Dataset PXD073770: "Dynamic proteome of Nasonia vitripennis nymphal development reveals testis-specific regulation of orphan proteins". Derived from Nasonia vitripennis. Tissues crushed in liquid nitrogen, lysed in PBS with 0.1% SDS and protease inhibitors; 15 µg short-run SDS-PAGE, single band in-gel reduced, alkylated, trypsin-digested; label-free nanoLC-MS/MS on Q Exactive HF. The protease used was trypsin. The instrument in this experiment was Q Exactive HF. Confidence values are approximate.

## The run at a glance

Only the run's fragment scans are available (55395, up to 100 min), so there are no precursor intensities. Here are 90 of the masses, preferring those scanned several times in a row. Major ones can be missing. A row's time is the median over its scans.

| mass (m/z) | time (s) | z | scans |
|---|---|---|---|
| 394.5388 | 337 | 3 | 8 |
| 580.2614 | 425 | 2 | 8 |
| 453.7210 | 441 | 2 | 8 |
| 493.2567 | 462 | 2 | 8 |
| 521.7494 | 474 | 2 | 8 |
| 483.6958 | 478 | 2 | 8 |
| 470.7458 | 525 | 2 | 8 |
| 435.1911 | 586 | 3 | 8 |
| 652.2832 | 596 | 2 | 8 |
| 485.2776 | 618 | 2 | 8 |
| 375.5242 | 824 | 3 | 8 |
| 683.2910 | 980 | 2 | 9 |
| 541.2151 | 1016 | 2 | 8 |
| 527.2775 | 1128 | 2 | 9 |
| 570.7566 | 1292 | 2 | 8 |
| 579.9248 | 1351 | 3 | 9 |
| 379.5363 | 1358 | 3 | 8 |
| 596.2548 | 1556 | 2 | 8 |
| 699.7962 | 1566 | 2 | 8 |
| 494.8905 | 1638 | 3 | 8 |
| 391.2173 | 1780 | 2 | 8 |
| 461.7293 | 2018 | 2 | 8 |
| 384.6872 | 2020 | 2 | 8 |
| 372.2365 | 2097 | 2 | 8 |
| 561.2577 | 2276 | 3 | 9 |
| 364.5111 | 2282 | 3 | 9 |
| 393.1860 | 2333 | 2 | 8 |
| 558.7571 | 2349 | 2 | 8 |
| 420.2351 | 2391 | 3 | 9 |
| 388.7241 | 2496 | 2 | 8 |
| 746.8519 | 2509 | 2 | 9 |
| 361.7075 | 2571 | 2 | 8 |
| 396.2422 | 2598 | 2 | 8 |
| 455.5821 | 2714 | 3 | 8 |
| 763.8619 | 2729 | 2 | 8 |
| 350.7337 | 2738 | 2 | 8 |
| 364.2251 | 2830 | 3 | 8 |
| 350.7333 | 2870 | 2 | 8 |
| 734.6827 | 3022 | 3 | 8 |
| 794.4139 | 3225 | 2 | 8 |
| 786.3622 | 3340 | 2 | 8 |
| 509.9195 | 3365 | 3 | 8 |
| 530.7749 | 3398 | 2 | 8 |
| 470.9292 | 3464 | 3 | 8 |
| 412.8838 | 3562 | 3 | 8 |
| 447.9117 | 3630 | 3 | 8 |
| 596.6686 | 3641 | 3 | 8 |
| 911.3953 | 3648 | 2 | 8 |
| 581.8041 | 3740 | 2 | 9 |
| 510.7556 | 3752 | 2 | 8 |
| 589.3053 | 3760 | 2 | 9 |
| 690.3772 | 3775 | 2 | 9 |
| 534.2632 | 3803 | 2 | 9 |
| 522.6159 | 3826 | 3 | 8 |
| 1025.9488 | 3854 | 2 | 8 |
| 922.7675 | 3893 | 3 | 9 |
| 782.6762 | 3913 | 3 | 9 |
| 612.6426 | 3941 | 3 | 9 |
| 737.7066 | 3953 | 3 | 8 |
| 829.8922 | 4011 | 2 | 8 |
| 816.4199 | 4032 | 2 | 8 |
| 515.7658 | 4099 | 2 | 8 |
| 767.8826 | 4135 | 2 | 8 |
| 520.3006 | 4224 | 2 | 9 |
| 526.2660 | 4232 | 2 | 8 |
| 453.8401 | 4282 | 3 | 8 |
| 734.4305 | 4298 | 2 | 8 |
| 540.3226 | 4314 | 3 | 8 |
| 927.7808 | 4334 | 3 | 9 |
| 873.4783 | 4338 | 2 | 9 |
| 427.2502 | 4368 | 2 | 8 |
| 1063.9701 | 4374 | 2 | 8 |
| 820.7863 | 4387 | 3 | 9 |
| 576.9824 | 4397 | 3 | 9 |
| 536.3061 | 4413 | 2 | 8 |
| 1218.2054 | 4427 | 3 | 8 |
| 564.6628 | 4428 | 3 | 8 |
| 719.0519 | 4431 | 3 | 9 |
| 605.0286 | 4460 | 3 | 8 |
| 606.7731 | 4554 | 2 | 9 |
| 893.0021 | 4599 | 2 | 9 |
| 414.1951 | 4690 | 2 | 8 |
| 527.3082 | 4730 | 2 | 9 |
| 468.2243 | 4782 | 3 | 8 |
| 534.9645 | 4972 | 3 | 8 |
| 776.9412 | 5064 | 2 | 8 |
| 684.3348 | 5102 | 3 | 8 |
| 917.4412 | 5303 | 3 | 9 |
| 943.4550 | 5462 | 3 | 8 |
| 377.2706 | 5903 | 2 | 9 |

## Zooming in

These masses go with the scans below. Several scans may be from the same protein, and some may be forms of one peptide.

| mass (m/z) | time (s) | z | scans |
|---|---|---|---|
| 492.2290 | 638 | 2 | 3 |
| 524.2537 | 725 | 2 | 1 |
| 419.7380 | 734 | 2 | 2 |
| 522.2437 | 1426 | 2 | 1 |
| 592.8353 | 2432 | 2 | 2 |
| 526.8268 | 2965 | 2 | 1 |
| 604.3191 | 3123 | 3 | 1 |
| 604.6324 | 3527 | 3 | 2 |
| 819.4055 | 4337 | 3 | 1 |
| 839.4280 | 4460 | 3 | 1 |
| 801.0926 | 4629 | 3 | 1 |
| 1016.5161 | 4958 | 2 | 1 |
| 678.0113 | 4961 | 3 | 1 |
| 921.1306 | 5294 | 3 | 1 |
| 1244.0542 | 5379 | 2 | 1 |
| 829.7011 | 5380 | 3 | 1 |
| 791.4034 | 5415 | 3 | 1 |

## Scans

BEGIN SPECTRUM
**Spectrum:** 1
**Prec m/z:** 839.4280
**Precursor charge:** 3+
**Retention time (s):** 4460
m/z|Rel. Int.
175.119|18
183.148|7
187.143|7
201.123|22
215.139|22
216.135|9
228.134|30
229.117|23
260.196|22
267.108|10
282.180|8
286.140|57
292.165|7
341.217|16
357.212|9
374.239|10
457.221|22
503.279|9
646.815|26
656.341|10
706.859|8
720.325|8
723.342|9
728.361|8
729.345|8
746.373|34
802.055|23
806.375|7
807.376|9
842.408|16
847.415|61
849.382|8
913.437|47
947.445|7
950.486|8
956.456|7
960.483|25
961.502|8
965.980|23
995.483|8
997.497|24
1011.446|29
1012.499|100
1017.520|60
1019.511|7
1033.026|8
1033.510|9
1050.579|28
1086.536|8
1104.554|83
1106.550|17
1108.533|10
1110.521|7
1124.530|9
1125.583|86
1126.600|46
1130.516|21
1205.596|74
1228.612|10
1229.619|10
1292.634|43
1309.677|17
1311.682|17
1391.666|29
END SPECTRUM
Proposed sequence: ANNGKELDAVLWTSGLTNEENLK [0.99]
Fragment annotation: y2 = 260.196, y3 = 374.239, y4 = 503.279, y6 = 746.373, y7 = 847.415, y8 = 960.483, y9 = 1017.520, y10 = 1104.554, y11 = 1205.596, y12 = 1391.666, b8 = 842.408, b9 = 913.437, b9++ = 457.221, b10 = 1012.499, b11 = 1125.583, b12 = 1311.682, b12++ = 656.341, b13++ = 706.859, y3-NH3 = 357.212, y6-H2O = 728.361, y6-NH3 = 729.345, y10-H2O = 1086.536, b10-NH3 = 995.483, int(LT-CO) = 187.143, int(LD-CO) = 201.123, int(LT) = 215.139, int(NL) = 228.134, int(LD) = 229.117, int(DAV) = 286.140

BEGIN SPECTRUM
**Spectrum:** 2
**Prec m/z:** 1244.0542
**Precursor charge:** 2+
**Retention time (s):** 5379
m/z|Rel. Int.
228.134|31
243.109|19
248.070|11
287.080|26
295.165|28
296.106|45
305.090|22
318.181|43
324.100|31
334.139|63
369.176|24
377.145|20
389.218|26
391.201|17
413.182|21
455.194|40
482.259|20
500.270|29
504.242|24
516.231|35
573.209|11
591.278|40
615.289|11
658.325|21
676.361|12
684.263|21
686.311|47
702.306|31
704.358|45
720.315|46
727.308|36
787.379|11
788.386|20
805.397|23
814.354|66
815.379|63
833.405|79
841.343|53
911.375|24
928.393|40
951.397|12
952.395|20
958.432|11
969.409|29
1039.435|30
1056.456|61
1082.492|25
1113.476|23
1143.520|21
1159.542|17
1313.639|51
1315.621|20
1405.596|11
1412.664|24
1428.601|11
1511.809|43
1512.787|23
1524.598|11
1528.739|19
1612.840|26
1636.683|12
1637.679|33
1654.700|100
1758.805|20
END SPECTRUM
Proposed sequence: GIFADSLEPEWC(cam)LQNQGSC(cam)YL [0.99]
Fragment annotation: y2 = 295.165, y3 = 455.194, y6 = 727.308, y7 = 841.343, y8 = 969.409, y9 = 1082.492, y11 = 1428.601, y13 = 1654.700, b3 = 318.181, b4 = 389.218, b5 = 504.242, b6 = 591.278, b7 = 704.358, b8 = 833.405, b12 = 1405.596, y8-H2O = 951.397, y13-H2O = 1636.683, y13-NH3 = 1637.679, a7 = 676.361, int(GSC(cam)-H2O) = 287.080, int(GSC(cam)) = 305.090, int(FAD) = 334.139, int(PEW) = 413.182, int(PEWC(cam)) = 573.209, int(PEWC(cam)LQ) = 814.354

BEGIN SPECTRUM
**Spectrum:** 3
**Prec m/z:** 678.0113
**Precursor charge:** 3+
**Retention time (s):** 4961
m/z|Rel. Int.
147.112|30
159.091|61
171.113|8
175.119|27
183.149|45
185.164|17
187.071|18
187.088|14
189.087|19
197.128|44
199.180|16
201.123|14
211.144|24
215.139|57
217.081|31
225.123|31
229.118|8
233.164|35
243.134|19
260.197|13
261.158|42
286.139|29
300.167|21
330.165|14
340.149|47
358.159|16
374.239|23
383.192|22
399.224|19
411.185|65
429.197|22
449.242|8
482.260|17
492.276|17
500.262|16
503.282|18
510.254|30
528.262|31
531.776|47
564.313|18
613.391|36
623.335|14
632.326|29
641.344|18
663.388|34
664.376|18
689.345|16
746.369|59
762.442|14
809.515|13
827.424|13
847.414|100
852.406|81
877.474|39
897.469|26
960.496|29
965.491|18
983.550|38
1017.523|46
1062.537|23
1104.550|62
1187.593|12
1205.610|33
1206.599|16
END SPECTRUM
Compared with scan 1, the neutral mass is about 484.25 Da lighter. Shared peaks include that scan's y3, y4, y6, y7, y8, y9, y10 and y11. Shifted by that mass: scan 1's b8 to 358.159 (b3 here), b9 to 429.197 (b4 here), b11 to 641.344 (b6 here), b12 to 827.424 (b7 here).
Proposed sequence: ELDAVLWTSGLTNEENLK [0.99]
Fragment annotation: y1 = 147.112, y2 = 260.197, y3 = 374.239, y4 = 503.282, y5 = 632.326, y6 = 746.369, y7 = 847.414, y8 = 960.496, y9 = 1017.523, y10 = 1104.550, y11 = 1205.610, b2 = 243.134, b3 = 358.159, b4 = 429.197, b5 = 528.262, b6 = 641.344, b7 = 827.424, y9-H2O++ = 500.262, y11-H2O = 1187.593, b2-H2O = 225.123, b3-H2O = 340.149, b4-H2O = 411.185, b5-H2O = 510.254, b6-H2O = 623.335, a2 = 215.139, a3 = 330.165, int(AV) = 171.113, int(DA) = 187.071, int(TS) = 189.087, int(LD-CO) = 201.123, int(LD) = 229.118, int(DAV) = 286.139, int(LDAV) = 399.224, imm W = 159.091

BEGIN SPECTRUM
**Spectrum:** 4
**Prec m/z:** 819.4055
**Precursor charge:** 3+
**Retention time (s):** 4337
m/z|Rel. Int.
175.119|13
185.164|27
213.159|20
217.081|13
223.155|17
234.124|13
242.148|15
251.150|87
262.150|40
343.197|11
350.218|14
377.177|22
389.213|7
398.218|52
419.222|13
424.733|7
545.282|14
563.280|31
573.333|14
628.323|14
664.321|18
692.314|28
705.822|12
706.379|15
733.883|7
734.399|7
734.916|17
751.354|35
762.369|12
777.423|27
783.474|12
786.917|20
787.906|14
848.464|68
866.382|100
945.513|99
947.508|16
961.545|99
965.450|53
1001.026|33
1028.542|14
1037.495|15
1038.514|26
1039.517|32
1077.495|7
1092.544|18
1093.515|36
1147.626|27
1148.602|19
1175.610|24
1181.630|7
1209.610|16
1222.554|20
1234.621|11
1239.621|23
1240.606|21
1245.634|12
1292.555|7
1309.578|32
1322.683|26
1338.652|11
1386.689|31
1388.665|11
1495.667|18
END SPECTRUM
Proposed sequence: HLVLGGEAALWSEQVDSTSVDSR [0.99]
Fragment annotation: y1 = 175.119, y2 = 262.150, y3 = 377.177, y5 = 563.280, y6 = 664.321, y7 = 751.354, y8 = 866.382, y9 = 965.450, y10 = 1093.515, y11 = 1222.554, y12 = 1309.578, y13 = 1495.667, b2 = 251.150, b3 = 350.218, b7 = 706.379, b8 = 777.423, b8++ = 389.213, b9 = 848.464, b9++ = 424.733, b10 = 961.545, b11 = 1147.626, y12-NH3 = 1292.555, b15-H2O++ = 786.917, a2 = 223.155, int(LV-CO) = 185.164, int(LV) = 213.159, int(SE) = 217.081

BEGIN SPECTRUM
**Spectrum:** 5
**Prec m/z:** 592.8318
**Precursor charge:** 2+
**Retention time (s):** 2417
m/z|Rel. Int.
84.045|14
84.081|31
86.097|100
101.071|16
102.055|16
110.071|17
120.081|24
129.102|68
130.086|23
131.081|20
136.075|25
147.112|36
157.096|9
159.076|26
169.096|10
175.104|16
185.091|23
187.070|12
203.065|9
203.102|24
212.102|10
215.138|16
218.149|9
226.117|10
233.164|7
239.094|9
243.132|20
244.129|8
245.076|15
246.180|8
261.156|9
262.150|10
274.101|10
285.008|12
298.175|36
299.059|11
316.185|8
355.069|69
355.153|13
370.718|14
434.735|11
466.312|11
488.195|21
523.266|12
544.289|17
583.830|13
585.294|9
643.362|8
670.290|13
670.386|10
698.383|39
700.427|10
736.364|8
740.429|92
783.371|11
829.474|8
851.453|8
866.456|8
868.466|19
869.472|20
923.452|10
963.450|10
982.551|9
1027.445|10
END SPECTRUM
Proposed sequence: TTLEPGPASLAK [0.90]
Fragment annotation: y1 = 147.112, y2 = 218.149, y8 = 740.429, y8++ = 370.718, y9 = 869.472, y10 = 982.551, b2 = 203.102, b3 = 316.185, y1-H2O = 129.102, y1-NH3 = 130.086, y9-H2O = 851.453, b2-H2O = 185.091, b3-H2O = 298.175, a2 = 175.104, p-H2O++ = 583.830, int(GPA) = 226.117, imm E-H2O = 84.045, imm K-NH3 = 84.081, imm L/I = 86.097, imm E = 102.055

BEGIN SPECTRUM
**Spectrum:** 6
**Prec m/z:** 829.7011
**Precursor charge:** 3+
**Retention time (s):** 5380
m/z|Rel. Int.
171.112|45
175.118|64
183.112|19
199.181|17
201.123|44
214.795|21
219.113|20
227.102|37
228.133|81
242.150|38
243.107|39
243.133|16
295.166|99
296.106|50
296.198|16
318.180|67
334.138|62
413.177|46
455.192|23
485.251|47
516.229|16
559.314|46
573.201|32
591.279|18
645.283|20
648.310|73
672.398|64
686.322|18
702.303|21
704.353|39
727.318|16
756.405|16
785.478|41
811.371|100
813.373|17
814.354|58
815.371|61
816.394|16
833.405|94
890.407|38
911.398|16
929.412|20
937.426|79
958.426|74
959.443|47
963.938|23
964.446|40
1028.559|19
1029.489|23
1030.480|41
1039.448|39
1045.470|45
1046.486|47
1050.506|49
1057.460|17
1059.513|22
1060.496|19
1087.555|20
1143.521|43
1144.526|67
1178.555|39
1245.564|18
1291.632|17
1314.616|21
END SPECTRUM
The same neutral mass as scan 2, at another charge and at about the same time. The peaks in common include that scan's b3, b6, b7, b8, y2, y3 and y6.
Proposed sequence: GIFADSLEPEWC(cam)LQNQGSC(cam)YL [0.99]
Fragment annotation: y2 = 295.166, y3 = 455.192, y6 = 727.318, b2 = 171.112, b3 = 318.180, b6 = 591.279, b7 = 704.353, b8 = 833.405, b10 = 1059.513, b11 = 1245.564

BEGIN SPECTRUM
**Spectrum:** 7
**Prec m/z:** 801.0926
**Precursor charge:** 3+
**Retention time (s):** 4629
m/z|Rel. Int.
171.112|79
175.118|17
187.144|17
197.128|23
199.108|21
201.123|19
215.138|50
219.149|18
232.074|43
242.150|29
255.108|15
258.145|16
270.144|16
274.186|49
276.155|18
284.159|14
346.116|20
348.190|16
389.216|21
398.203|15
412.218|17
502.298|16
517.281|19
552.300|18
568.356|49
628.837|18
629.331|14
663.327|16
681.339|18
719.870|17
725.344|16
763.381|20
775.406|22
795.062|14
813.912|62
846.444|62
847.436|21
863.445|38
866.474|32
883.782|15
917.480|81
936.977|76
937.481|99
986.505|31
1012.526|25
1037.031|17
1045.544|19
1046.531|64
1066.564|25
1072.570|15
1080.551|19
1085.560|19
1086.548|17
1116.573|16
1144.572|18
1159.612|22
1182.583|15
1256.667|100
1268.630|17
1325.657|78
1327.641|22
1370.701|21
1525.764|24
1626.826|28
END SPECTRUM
Proposed sequence: LGASTVFVTSLGSDSLGKEYLEK [0.90]
Fragment annotation: y2 = 276.155, y4 = 552.300, y5 = 681.339, y7 = 866.474, y9 = 1066.564, y11 = 1268.630, y12 = 1325.657, y12++ = 663.327, y13++ = 719.870, y14 = 1525.764, y14++ = 763.381, y15 = 1626.826, y15++ = 813.912, y16++ = 863.445, y17++ = 936.977, y18++ = 986.505, y19++ = 1037.031, y20++ = 1080.551, y22++ = 1144.572, b2 = 171.112, b3 = 242.150, y2-H2O = 258.145, b5-H2O = 412.218, int(TVF) = 348.190, y17++ isotope = 937.481

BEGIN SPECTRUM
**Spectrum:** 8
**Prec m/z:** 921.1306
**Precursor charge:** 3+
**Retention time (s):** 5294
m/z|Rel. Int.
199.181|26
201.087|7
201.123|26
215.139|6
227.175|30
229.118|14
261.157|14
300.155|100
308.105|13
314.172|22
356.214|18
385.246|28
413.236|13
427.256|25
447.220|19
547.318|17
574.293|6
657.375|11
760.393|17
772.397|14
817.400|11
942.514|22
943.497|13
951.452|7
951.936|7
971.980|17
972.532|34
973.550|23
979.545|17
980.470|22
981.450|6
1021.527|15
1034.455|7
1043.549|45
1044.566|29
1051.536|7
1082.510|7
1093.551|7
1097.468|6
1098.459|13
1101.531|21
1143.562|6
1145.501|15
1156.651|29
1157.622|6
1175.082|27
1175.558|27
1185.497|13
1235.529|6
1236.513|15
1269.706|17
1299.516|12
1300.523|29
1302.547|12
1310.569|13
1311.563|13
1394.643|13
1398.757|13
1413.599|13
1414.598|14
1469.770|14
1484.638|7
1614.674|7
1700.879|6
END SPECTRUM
Proposed sequence: LADIFC(cam)VNETEAELITGIDHLM(ox)LK [0.98]
Fragment annotation: y5 = 657.375, y6 = 772.397, y8 = 942.514, y9 = 1043.549, y10 = 1156.651, y11 = 1269.706, y12 = 1398.757, y13 = 1469.770, y17++ = 971.980, y18++ = 1021.527, y19++ = 1101.531, y20++ = 1175.082, b3 = 300.155, b4 = 413.236, b10-H2O = 1145.501, a4 = 385.246, int(AEL) = 314.172, int(ELI) = 356.214, int(AELI) = 427.256, int(ADIF) = 447.220

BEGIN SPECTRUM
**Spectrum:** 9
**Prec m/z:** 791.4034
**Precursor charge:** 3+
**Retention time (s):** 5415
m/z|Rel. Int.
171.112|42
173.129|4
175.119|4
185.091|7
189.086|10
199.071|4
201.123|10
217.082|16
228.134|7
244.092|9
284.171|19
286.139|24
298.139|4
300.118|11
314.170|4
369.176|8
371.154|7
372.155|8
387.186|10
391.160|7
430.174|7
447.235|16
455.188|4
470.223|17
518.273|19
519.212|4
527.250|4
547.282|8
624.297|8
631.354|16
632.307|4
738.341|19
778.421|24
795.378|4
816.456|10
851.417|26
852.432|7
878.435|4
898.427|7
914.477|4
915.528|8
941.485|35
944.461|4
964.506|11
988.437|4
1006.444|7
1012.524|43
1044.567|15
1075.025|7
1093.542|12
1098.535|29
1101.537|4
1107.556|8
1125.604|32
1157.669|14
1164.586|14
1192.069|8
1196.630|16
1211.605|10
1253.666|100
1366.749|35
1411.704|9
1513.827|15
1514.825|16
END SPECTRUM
Proposed sequence: AVDTTGAGDAFIGALAYFLAYHK [0.99]
Fragment annotation: y2 = 284.171, y3 = 447.235, y4 = 518.273, y5 = 631.354, y6 = 778.421, y7 = 941.485, y8 = 1012.524, y9 = 1125.604, y11 = 1253.666, y12 = 1366.749, y13 = 1513.827, y17++ = 914.477, y21++ = 1101.537, b2 = 171.112, b3 = 286.139, b4 = 387.186, b11 = 1006.444, b4-H2O = 369.176, b5-H2O = 470.223, b6-H2O = 527.250, b11-H2O = 988.437, int(DT-CO) = 189.086, int(DT-H2O) = 199.071, int(DT) = 217.082, int(AGD) = 244.092, int(GDAF) = 391.160, y13 isotope = 1514.825

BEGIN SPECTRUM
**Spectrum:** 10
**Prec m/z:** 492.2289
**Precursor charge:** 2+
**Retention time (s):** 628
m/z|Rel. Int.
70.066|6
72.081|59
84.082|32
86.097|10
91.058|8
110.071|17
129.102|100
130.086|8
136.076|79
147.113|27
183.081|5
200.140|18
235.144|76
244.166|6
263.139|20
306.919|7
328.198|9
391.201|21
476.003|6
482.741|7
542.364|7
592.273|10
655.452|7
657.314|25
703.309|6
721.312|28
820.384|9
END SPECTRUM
Proposed sequence: VYENSPM(ox)K [0.99]
Fragment annotation: y1 = 147.113, y3 = 391.201, y5 = 592.273, y6 = 721.312, b2 = 263.139, y1-H2O = 129.102, y1-NH3 = 130.086, y6-CH4SO = 657.314, y6-H2O = 703.309, y7-CH4SO = 820.384, a2 = 235.144, imm P = 70.066, imm V = 72.081, imm K-NH3 = 84.082, imm Y = 136.076

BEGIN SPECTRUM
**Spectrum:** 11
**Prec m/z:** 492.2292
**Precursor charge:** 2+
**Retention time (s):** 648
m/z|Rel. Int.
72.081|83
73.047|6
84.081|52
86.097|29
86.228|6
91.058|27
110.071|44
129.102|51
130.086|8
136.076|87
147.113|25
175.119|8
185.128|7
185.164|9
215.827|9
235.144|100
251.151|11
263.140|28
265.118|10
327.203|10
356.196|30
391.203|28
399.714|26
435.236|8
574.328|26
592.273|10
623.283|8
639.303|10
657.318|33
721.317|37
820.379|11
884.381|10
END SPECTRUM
The same precursor as scan 10 and at about the same time. The peaks in common include scan 10's b2, y1, y3, y5 and y6.
Proposed sequence: VYENSPM(ox)K [0.99]
Fragment annotation: y1 = 147.113, y3 = 391.203, y5 = 592.273, y6 = 721.317, y7 = 884.381, b2 = 263.140, y1-H2O = 129.102, y1-NH3 = 130.086, y3-CH4SO = 327.203, y6-CH4SO = 657.318, y7-CH4SO = 820.379, a2 = 235.144, imm V = 72.081, imm K-NH3 = 84.081, imm Y = 136.076

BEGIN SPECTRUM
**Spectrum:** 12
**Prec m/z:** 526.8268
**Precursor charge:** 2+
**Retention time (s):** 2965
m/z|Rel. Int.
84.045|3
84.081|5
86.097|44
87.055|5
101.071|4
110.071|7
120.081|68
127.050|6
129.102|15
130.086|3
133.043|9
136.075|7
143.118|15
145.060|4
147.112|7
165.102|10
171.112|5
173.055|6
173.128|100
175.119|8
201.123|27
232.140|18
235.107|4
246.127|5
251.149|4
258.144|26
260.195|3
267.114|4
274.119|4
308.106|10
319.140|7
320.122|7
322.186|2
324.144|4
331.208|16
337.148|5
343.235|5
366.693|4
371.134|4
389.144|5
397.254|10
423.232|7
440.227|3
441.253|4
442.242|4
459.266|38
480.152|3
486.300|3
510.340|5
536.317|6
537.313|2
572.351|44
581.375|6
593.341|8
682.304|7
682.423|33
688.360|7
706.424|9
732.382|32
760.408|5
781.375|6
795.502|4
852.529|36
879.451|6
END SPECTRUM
Proposed sequence: SLGITALHIK [0.99]
Fragment annotation: y1 = 147.112, y2 = 260.195, y3 = 397.254, y4 = 510.340, y5 = 581.375, y6 = 682.423, y7 = 795.502, y8 = 852.529, b2 = 201.123, b3 = 258.144, y1-H2O = 129.102, y1-NH3 = 130.086, a2 = 173.128, int(ALH) = 322.186, int(TALH) = 423.232, imm K-NH3 = 84.081, imm L/I = 86.097, imm H = 110.071
Probably co-isolated: GDFC(cam)IQVGR, charge 2, m/z 526.25; its peaks: b2 = 173.055, y1 = 175.119, y2 = 232.140, b3 = 320.122, y3 = 331.208, y4 = 459.266, b4 = 480.152, y5 = 572.351, y6 = 732.382, y7 = 879.451

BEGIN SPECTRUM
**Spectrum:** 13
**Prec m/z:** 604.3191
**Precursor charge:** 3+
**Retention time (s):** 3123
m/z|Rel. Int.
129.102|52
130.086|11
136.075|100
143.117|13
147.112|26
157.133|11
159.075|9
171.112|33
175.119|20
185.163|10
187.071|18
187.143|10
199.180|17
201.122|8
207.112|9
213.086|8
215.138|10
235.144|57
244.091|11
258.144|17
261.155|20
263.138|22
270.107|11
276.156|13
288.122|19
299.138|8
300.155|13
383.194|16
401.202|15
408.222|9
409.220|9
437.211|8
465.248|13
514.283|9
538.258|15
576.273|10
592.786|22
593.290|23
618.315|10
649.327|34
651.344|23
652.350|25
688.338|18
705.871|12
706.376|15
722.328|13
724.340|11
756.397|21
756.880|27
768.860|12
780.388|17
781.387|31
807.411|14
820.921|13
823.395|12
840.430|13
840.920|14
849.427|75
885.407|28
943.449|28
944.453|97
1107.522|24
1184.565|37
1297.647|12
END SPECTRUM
Proposed sequence: IGETLIGNKYEQGFGGK [0.99]
Fragment annotation: y1 = 147.112, y3 = 261.155, y4 = 408.222, y5 = 465.248, y8 = 885.407, y11 = 1184.565, y11++ = 592.786, y12 = 1297.647, y12++ = 649.327, y13++ = 705.871, y14++ = 756.397, y15++ = 820.921, y16++ = 849.427, b2 = 171.112, b3 = 300.155, b4 = 401.202, b5 = 514.283, y1-H2O = 129.102, y1-NH3 = 130.086, y6-NH3 = 576.273, y16-NH3++ = 840.920, b4-H2O = 383.194, a2 = 143.117, int(GE-CO) = 159.075, int(GE) = 187.071, int(TL-CO) = 187.143, int(TL) = 215.138, imm Y = 136.075, y11++ isotope = 593.290, y13++ isotope = 706.376

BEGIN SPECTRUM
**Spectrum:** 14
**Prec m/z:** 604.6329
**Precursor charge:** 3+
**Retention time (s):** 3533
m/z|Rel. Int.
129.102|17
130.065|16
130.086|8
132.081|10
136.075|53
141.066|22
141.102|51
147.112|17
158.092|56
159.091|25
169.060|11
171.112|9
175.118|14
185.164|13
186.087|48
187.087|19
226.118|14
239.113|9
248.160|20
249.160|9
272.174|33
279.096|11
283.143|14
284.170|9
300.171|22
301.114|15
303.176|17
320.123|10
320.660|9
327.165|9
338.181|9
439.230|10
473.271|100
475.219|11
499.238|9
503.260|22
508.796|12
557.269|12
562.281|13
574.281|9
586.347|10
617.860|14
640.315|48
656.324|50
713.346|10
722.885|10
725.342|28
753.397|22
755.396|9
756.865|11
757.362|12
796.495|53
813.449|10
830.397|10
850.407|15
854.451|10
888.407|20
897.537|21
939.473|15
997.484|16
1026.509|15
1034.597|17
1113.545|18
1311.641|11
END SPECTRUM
Proposed sequence: LWSNPTSSWIHAEQR [0.99]
Fragment annotation: y1 = 175.118, y2 = 303.176, y4 = 503.260, y5 = 640.315, y5++ = 320.660, y6 = 753.397, y7 = 939.473, y8 = 1026.509, y9 = 1113.545, y9++ = 557.269, y11 = 1311.641, y11++ = 656.324, y12++ = 713.346, y13++ = 756.865, b2 = 300.171, y1-NH3 = 158.092, a2 = 272.174, imm W = 159.091, y13++ isotope = 757.362
Probably co-isolated: NADYITVHTPLIPQTK, charge 3, m/z 604.33; its peaks: y1 = 147.112, b2 = 186.087, y2 = 248.160, b3 = 301.114, y4 = 473.271, y7 = 796.495, y8 = 897.537, y9 = 1034.597

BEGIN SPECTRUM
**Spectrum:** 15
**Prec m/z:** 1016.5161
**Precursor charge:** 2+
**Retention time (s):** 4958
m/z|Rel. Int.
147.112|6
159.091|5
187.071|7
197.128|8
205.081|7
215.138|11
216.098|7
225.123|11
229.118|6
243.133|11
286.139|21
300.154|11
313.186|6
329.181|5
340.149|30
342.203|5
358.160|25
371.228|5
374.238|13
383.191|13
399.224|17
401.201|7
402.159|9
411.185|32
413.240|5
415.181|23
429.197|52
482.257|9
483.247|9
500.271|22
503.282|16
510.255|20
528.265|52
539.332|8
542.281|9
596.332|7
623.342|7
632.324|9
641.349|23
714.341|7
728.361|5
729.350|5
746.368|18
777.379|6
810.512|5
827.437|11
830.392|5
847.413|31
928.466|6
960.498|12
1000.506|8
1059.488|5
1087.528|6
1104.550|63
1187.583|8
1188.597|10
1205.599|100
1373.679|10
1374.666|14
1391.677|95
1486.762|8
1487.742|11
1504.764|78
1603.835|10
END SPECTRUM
Same neutral mass as scan 3, in a different charge state and at about the same time. Recurring here: that scan's y3, y4, y5, y6, y7, y8, y10 and y11.
Proposed sequence: ELDAVLWTSGLTNEENLK [0.99]
Fragment annotation: y1 = 147.112, y3 = 374.238, y4 = 503.282, y5 = 632.324, y6 = 746.368, y7 = 847.413, y8 = 960.498, y10 = 1104.550, y11 = 1205.599, y12 = 1391.677, y13 = 1504.764, y14 = 1603.835, b2 = 243.133, b3 = 358.160, b4 = 429.197, b5 = 528.265, b6 = 641.349, y6-H2O = 728.361, y7-NH3 = 830.392, y10-NH3 = 1087.528, y11-H2O = 1187.583, y12-H2O = 1373.679, y13-H2O = 1486.762, y13-NH3 = 1487.742, b2-H2O = 225.123, b3-H2O = 340.149, b4-H2O = 411.185, b5-H2O = 510.255, b6-H2O = 623.342, a2 = 215.138, a4 = 401.201, a5 = 500.271, int(DA) = 187.071, int(TN) = 216.098, int(LD) = 229.118, int(DAV) = 286.139, int(LDA) = 300.154, int(LTN) = 329.181, int(LDAV) = 399.224, imm W = 159.091, y11-H2O isotope = 1188.597

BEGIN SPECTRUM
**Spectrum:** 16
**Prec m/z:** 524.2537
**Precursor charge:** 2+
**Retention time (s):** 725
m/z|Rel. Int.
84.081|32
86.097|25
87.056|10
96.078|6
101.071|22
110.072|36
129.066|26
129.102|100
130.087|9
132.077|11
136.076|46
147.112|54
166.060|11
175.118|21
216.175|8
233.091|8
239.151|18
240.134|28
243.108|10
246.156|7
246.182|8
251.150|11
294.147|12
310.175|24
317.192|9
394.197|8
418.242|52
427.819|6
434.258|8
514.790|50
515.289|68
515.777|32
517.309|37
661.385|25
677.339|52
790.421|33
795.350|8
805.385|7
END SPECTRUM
Proposed sequence: GANQC(cam)VTAAR [0.99]
Fragment annotation: y1 = 175.118, y2 = 246.156, y3 = 317.192, y4 = 418.242, y5 = 517.309, y6 = 677.339, b2 = 129.066, b3 = 243.108, y7-H2O++ = 394.197, a2 = 101.071, imm N = 87.056

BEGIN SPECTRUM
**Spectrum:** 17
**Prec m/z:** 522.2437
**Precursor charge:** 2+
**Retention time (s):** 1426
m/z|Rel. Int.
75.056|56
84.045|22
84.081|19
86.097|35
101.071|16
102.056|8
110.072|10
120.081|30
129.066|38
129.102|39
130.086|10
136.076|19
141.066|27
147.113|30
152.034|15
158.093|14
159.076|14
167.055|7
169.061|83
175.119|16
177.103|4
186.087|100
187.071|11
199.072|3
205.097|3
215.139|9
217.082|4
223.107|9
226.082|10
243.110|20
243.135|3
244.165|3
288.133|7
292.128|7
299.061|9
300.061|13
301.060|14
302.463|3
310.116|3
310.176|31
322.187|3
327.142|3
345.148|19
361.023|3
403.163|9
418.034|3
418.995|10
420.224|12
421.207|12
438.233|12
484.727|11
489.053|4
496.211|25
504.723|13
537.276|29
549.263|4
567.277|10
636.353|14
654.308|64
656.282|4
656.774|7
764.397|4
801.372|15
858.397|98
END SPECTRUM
Proposed sequence: GQGFSEQYK [0.99]
Fragment annotation: y1 = 147.113, y2 = 310.176, y3 = 438.233, y4 = 567.277, y5 = 654.308, y6 = 801.372, y7 = 858.397, b2 = 186.087, b3 = 243.110, y1-H2O = 129.102, y1-NH3 = 130.086, y3-H2O = 420.224, y3-NH3 = 421.207, y4-H2O = 549.263, y8-H2O++ = 484.727, b2-NH3 = 169.061, b3-NH3 = 226.082, a2 = 158.093, int(GF-CO) = 177.103, int(SE-H2O) = 199.072, int(GF) = 205.097, int(SE) = 217.082, int(QY) = 292.128, imm E-H2O = 84.045, imm K-NH3 = 84.081, imm Q = 101.071, imm E = 102.056, imm F = 120.081, imm Y = 136.076

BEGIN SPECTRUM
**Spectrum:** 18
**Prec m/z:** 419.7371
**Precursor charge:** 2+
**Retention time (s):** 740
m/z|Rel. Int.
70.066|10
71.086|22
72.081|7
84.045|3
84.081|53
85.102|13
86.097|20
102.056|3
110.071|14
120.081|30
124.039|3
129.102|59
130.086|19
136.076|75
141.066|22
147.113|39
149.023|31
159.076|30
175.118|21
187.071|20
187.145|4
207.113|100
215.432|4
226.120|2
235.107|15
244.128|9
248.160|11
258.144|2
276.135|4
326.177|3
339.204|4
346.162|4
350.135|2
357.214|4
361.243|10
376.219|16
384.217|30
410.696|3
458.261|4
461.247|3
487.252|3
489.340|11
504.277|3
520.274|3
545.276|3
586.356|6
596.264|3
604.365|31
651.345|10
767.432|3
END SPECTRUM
Proposed sequence: AYDKLTK [0.99]
Fragment annotation: y1 = 147.113, y2 = 248.160, y3 = 361.243, y4 = 489.340, y5 = 604.365, y6 = 767.432, y6++ = 384.217, b2 = 235.107, b3 = 350.135, y1-H2O = 129.102, y1-NH3 = 130.086, y5-H2O = 586.356, a2 = 207.113, int(DK) = 244.128, int(DKL) = 357.214, int(DKLT) = 458.261, int(YDKL) = 520.274, imm K-NH3 = 84.081, imm L/I = 86.097, imm Y = 136.076

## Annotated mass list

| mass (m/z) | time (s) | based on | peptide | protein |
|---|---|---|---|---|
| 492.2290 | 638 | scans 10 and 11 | VYENSPM(ox)K | beta-N-acetylhexosaminidase (A0A7M7H8I5) |
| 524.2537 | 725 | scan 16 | GANQC(cam)VTAAR | Ribokinase (A0A7M7LIW0) |
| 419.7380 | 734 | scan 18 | AYDKLTK | beta-N-acetylhexosaminidase (A0A7M7H8I5) |
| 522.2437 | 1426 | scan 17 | GQGFSEQYK | beta-N-acetylhexosaminidase (A0A7M7H8I5) |
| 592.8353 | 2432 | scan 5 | TTLEPGPASLAK | Ubiquitin-protein ligase E3A (A0A7M7H7B4) |
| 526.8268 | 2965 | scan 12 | SLGITALHIK | 40S ribosomal protein S14 (A0A7M7G7M3) |
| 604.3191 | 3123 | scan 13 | IGETLIGNKYEQGFGGK | Ribokinase (A0A7M7LIW0) |
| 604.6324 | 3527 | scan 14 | LWSNPTSSWIHAEQR | beta-N-acetylhexosaminidase (A0A7M7H8I5) |
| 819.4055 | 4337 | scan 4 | HLVLGGEAALWSEQVDSTSVDSR | beta-N-acetylhexosaminidase (A0A7M7H8I5) |
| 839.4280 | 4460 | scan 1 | ANNGKELDAVLWTSGLTNEENLK | beta-N-acetylhexosaminidase (A0A7M7H8I5) |
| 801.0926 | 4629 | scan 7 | LGASTVFVTSLGSDSLGKEYLEK | Ribokinase (A0A7M7LIW0) |
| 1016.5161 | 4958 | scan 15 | ELDAVLWTSGLTNEENLK | beta-N-acetylhexosaminidase (A0A7M7H8I5) |
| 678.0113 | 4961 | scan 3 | ELDAVLWTSGLTNEENLK | beta-N-acetylhexosaminidase (A0A7M7H8I5) |
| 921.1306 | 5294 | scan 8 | LADIFC(cam)VNETEAELITGIDHLM(ox)LK | Ribokinase (A0A7M7LIW0) |
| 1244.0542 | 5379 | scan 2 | GIFADSLEPEWC(cam)LQNQGSC(cam)YL | beta-N-acetylhexosaminidase (A0A7M7H8I5) |
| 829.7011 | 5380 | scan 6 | GIFADSLEPEWC(cam)LQNQGSC(cam)YL | beta-N-acetylhexosaminidase (A0A7M7H8I5) |
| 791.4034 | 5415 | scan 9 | AVDTTGAGDAFIGALAYFLAYHK | Ribokinase (A0A7M7LIW0) |

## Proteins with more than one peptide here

- Scans 1, 2, 3, 4, 6, 10, 11, 14, 15, 17 and 18: 8 peptides of beta-N-acetylhexosaminidase (A0A7M7H8I5). These scans cover residues 429-458, 522-529, 533-564, 576-590 and 602-622 of its 622 residues.
- Scans 7, 8, 9, 13 and 16: 5 peptides of Ribokinase (100115590, A0A7M7LIW0). These scans cover residues 25-74, 178-201 and 247-269 of its 309 residues.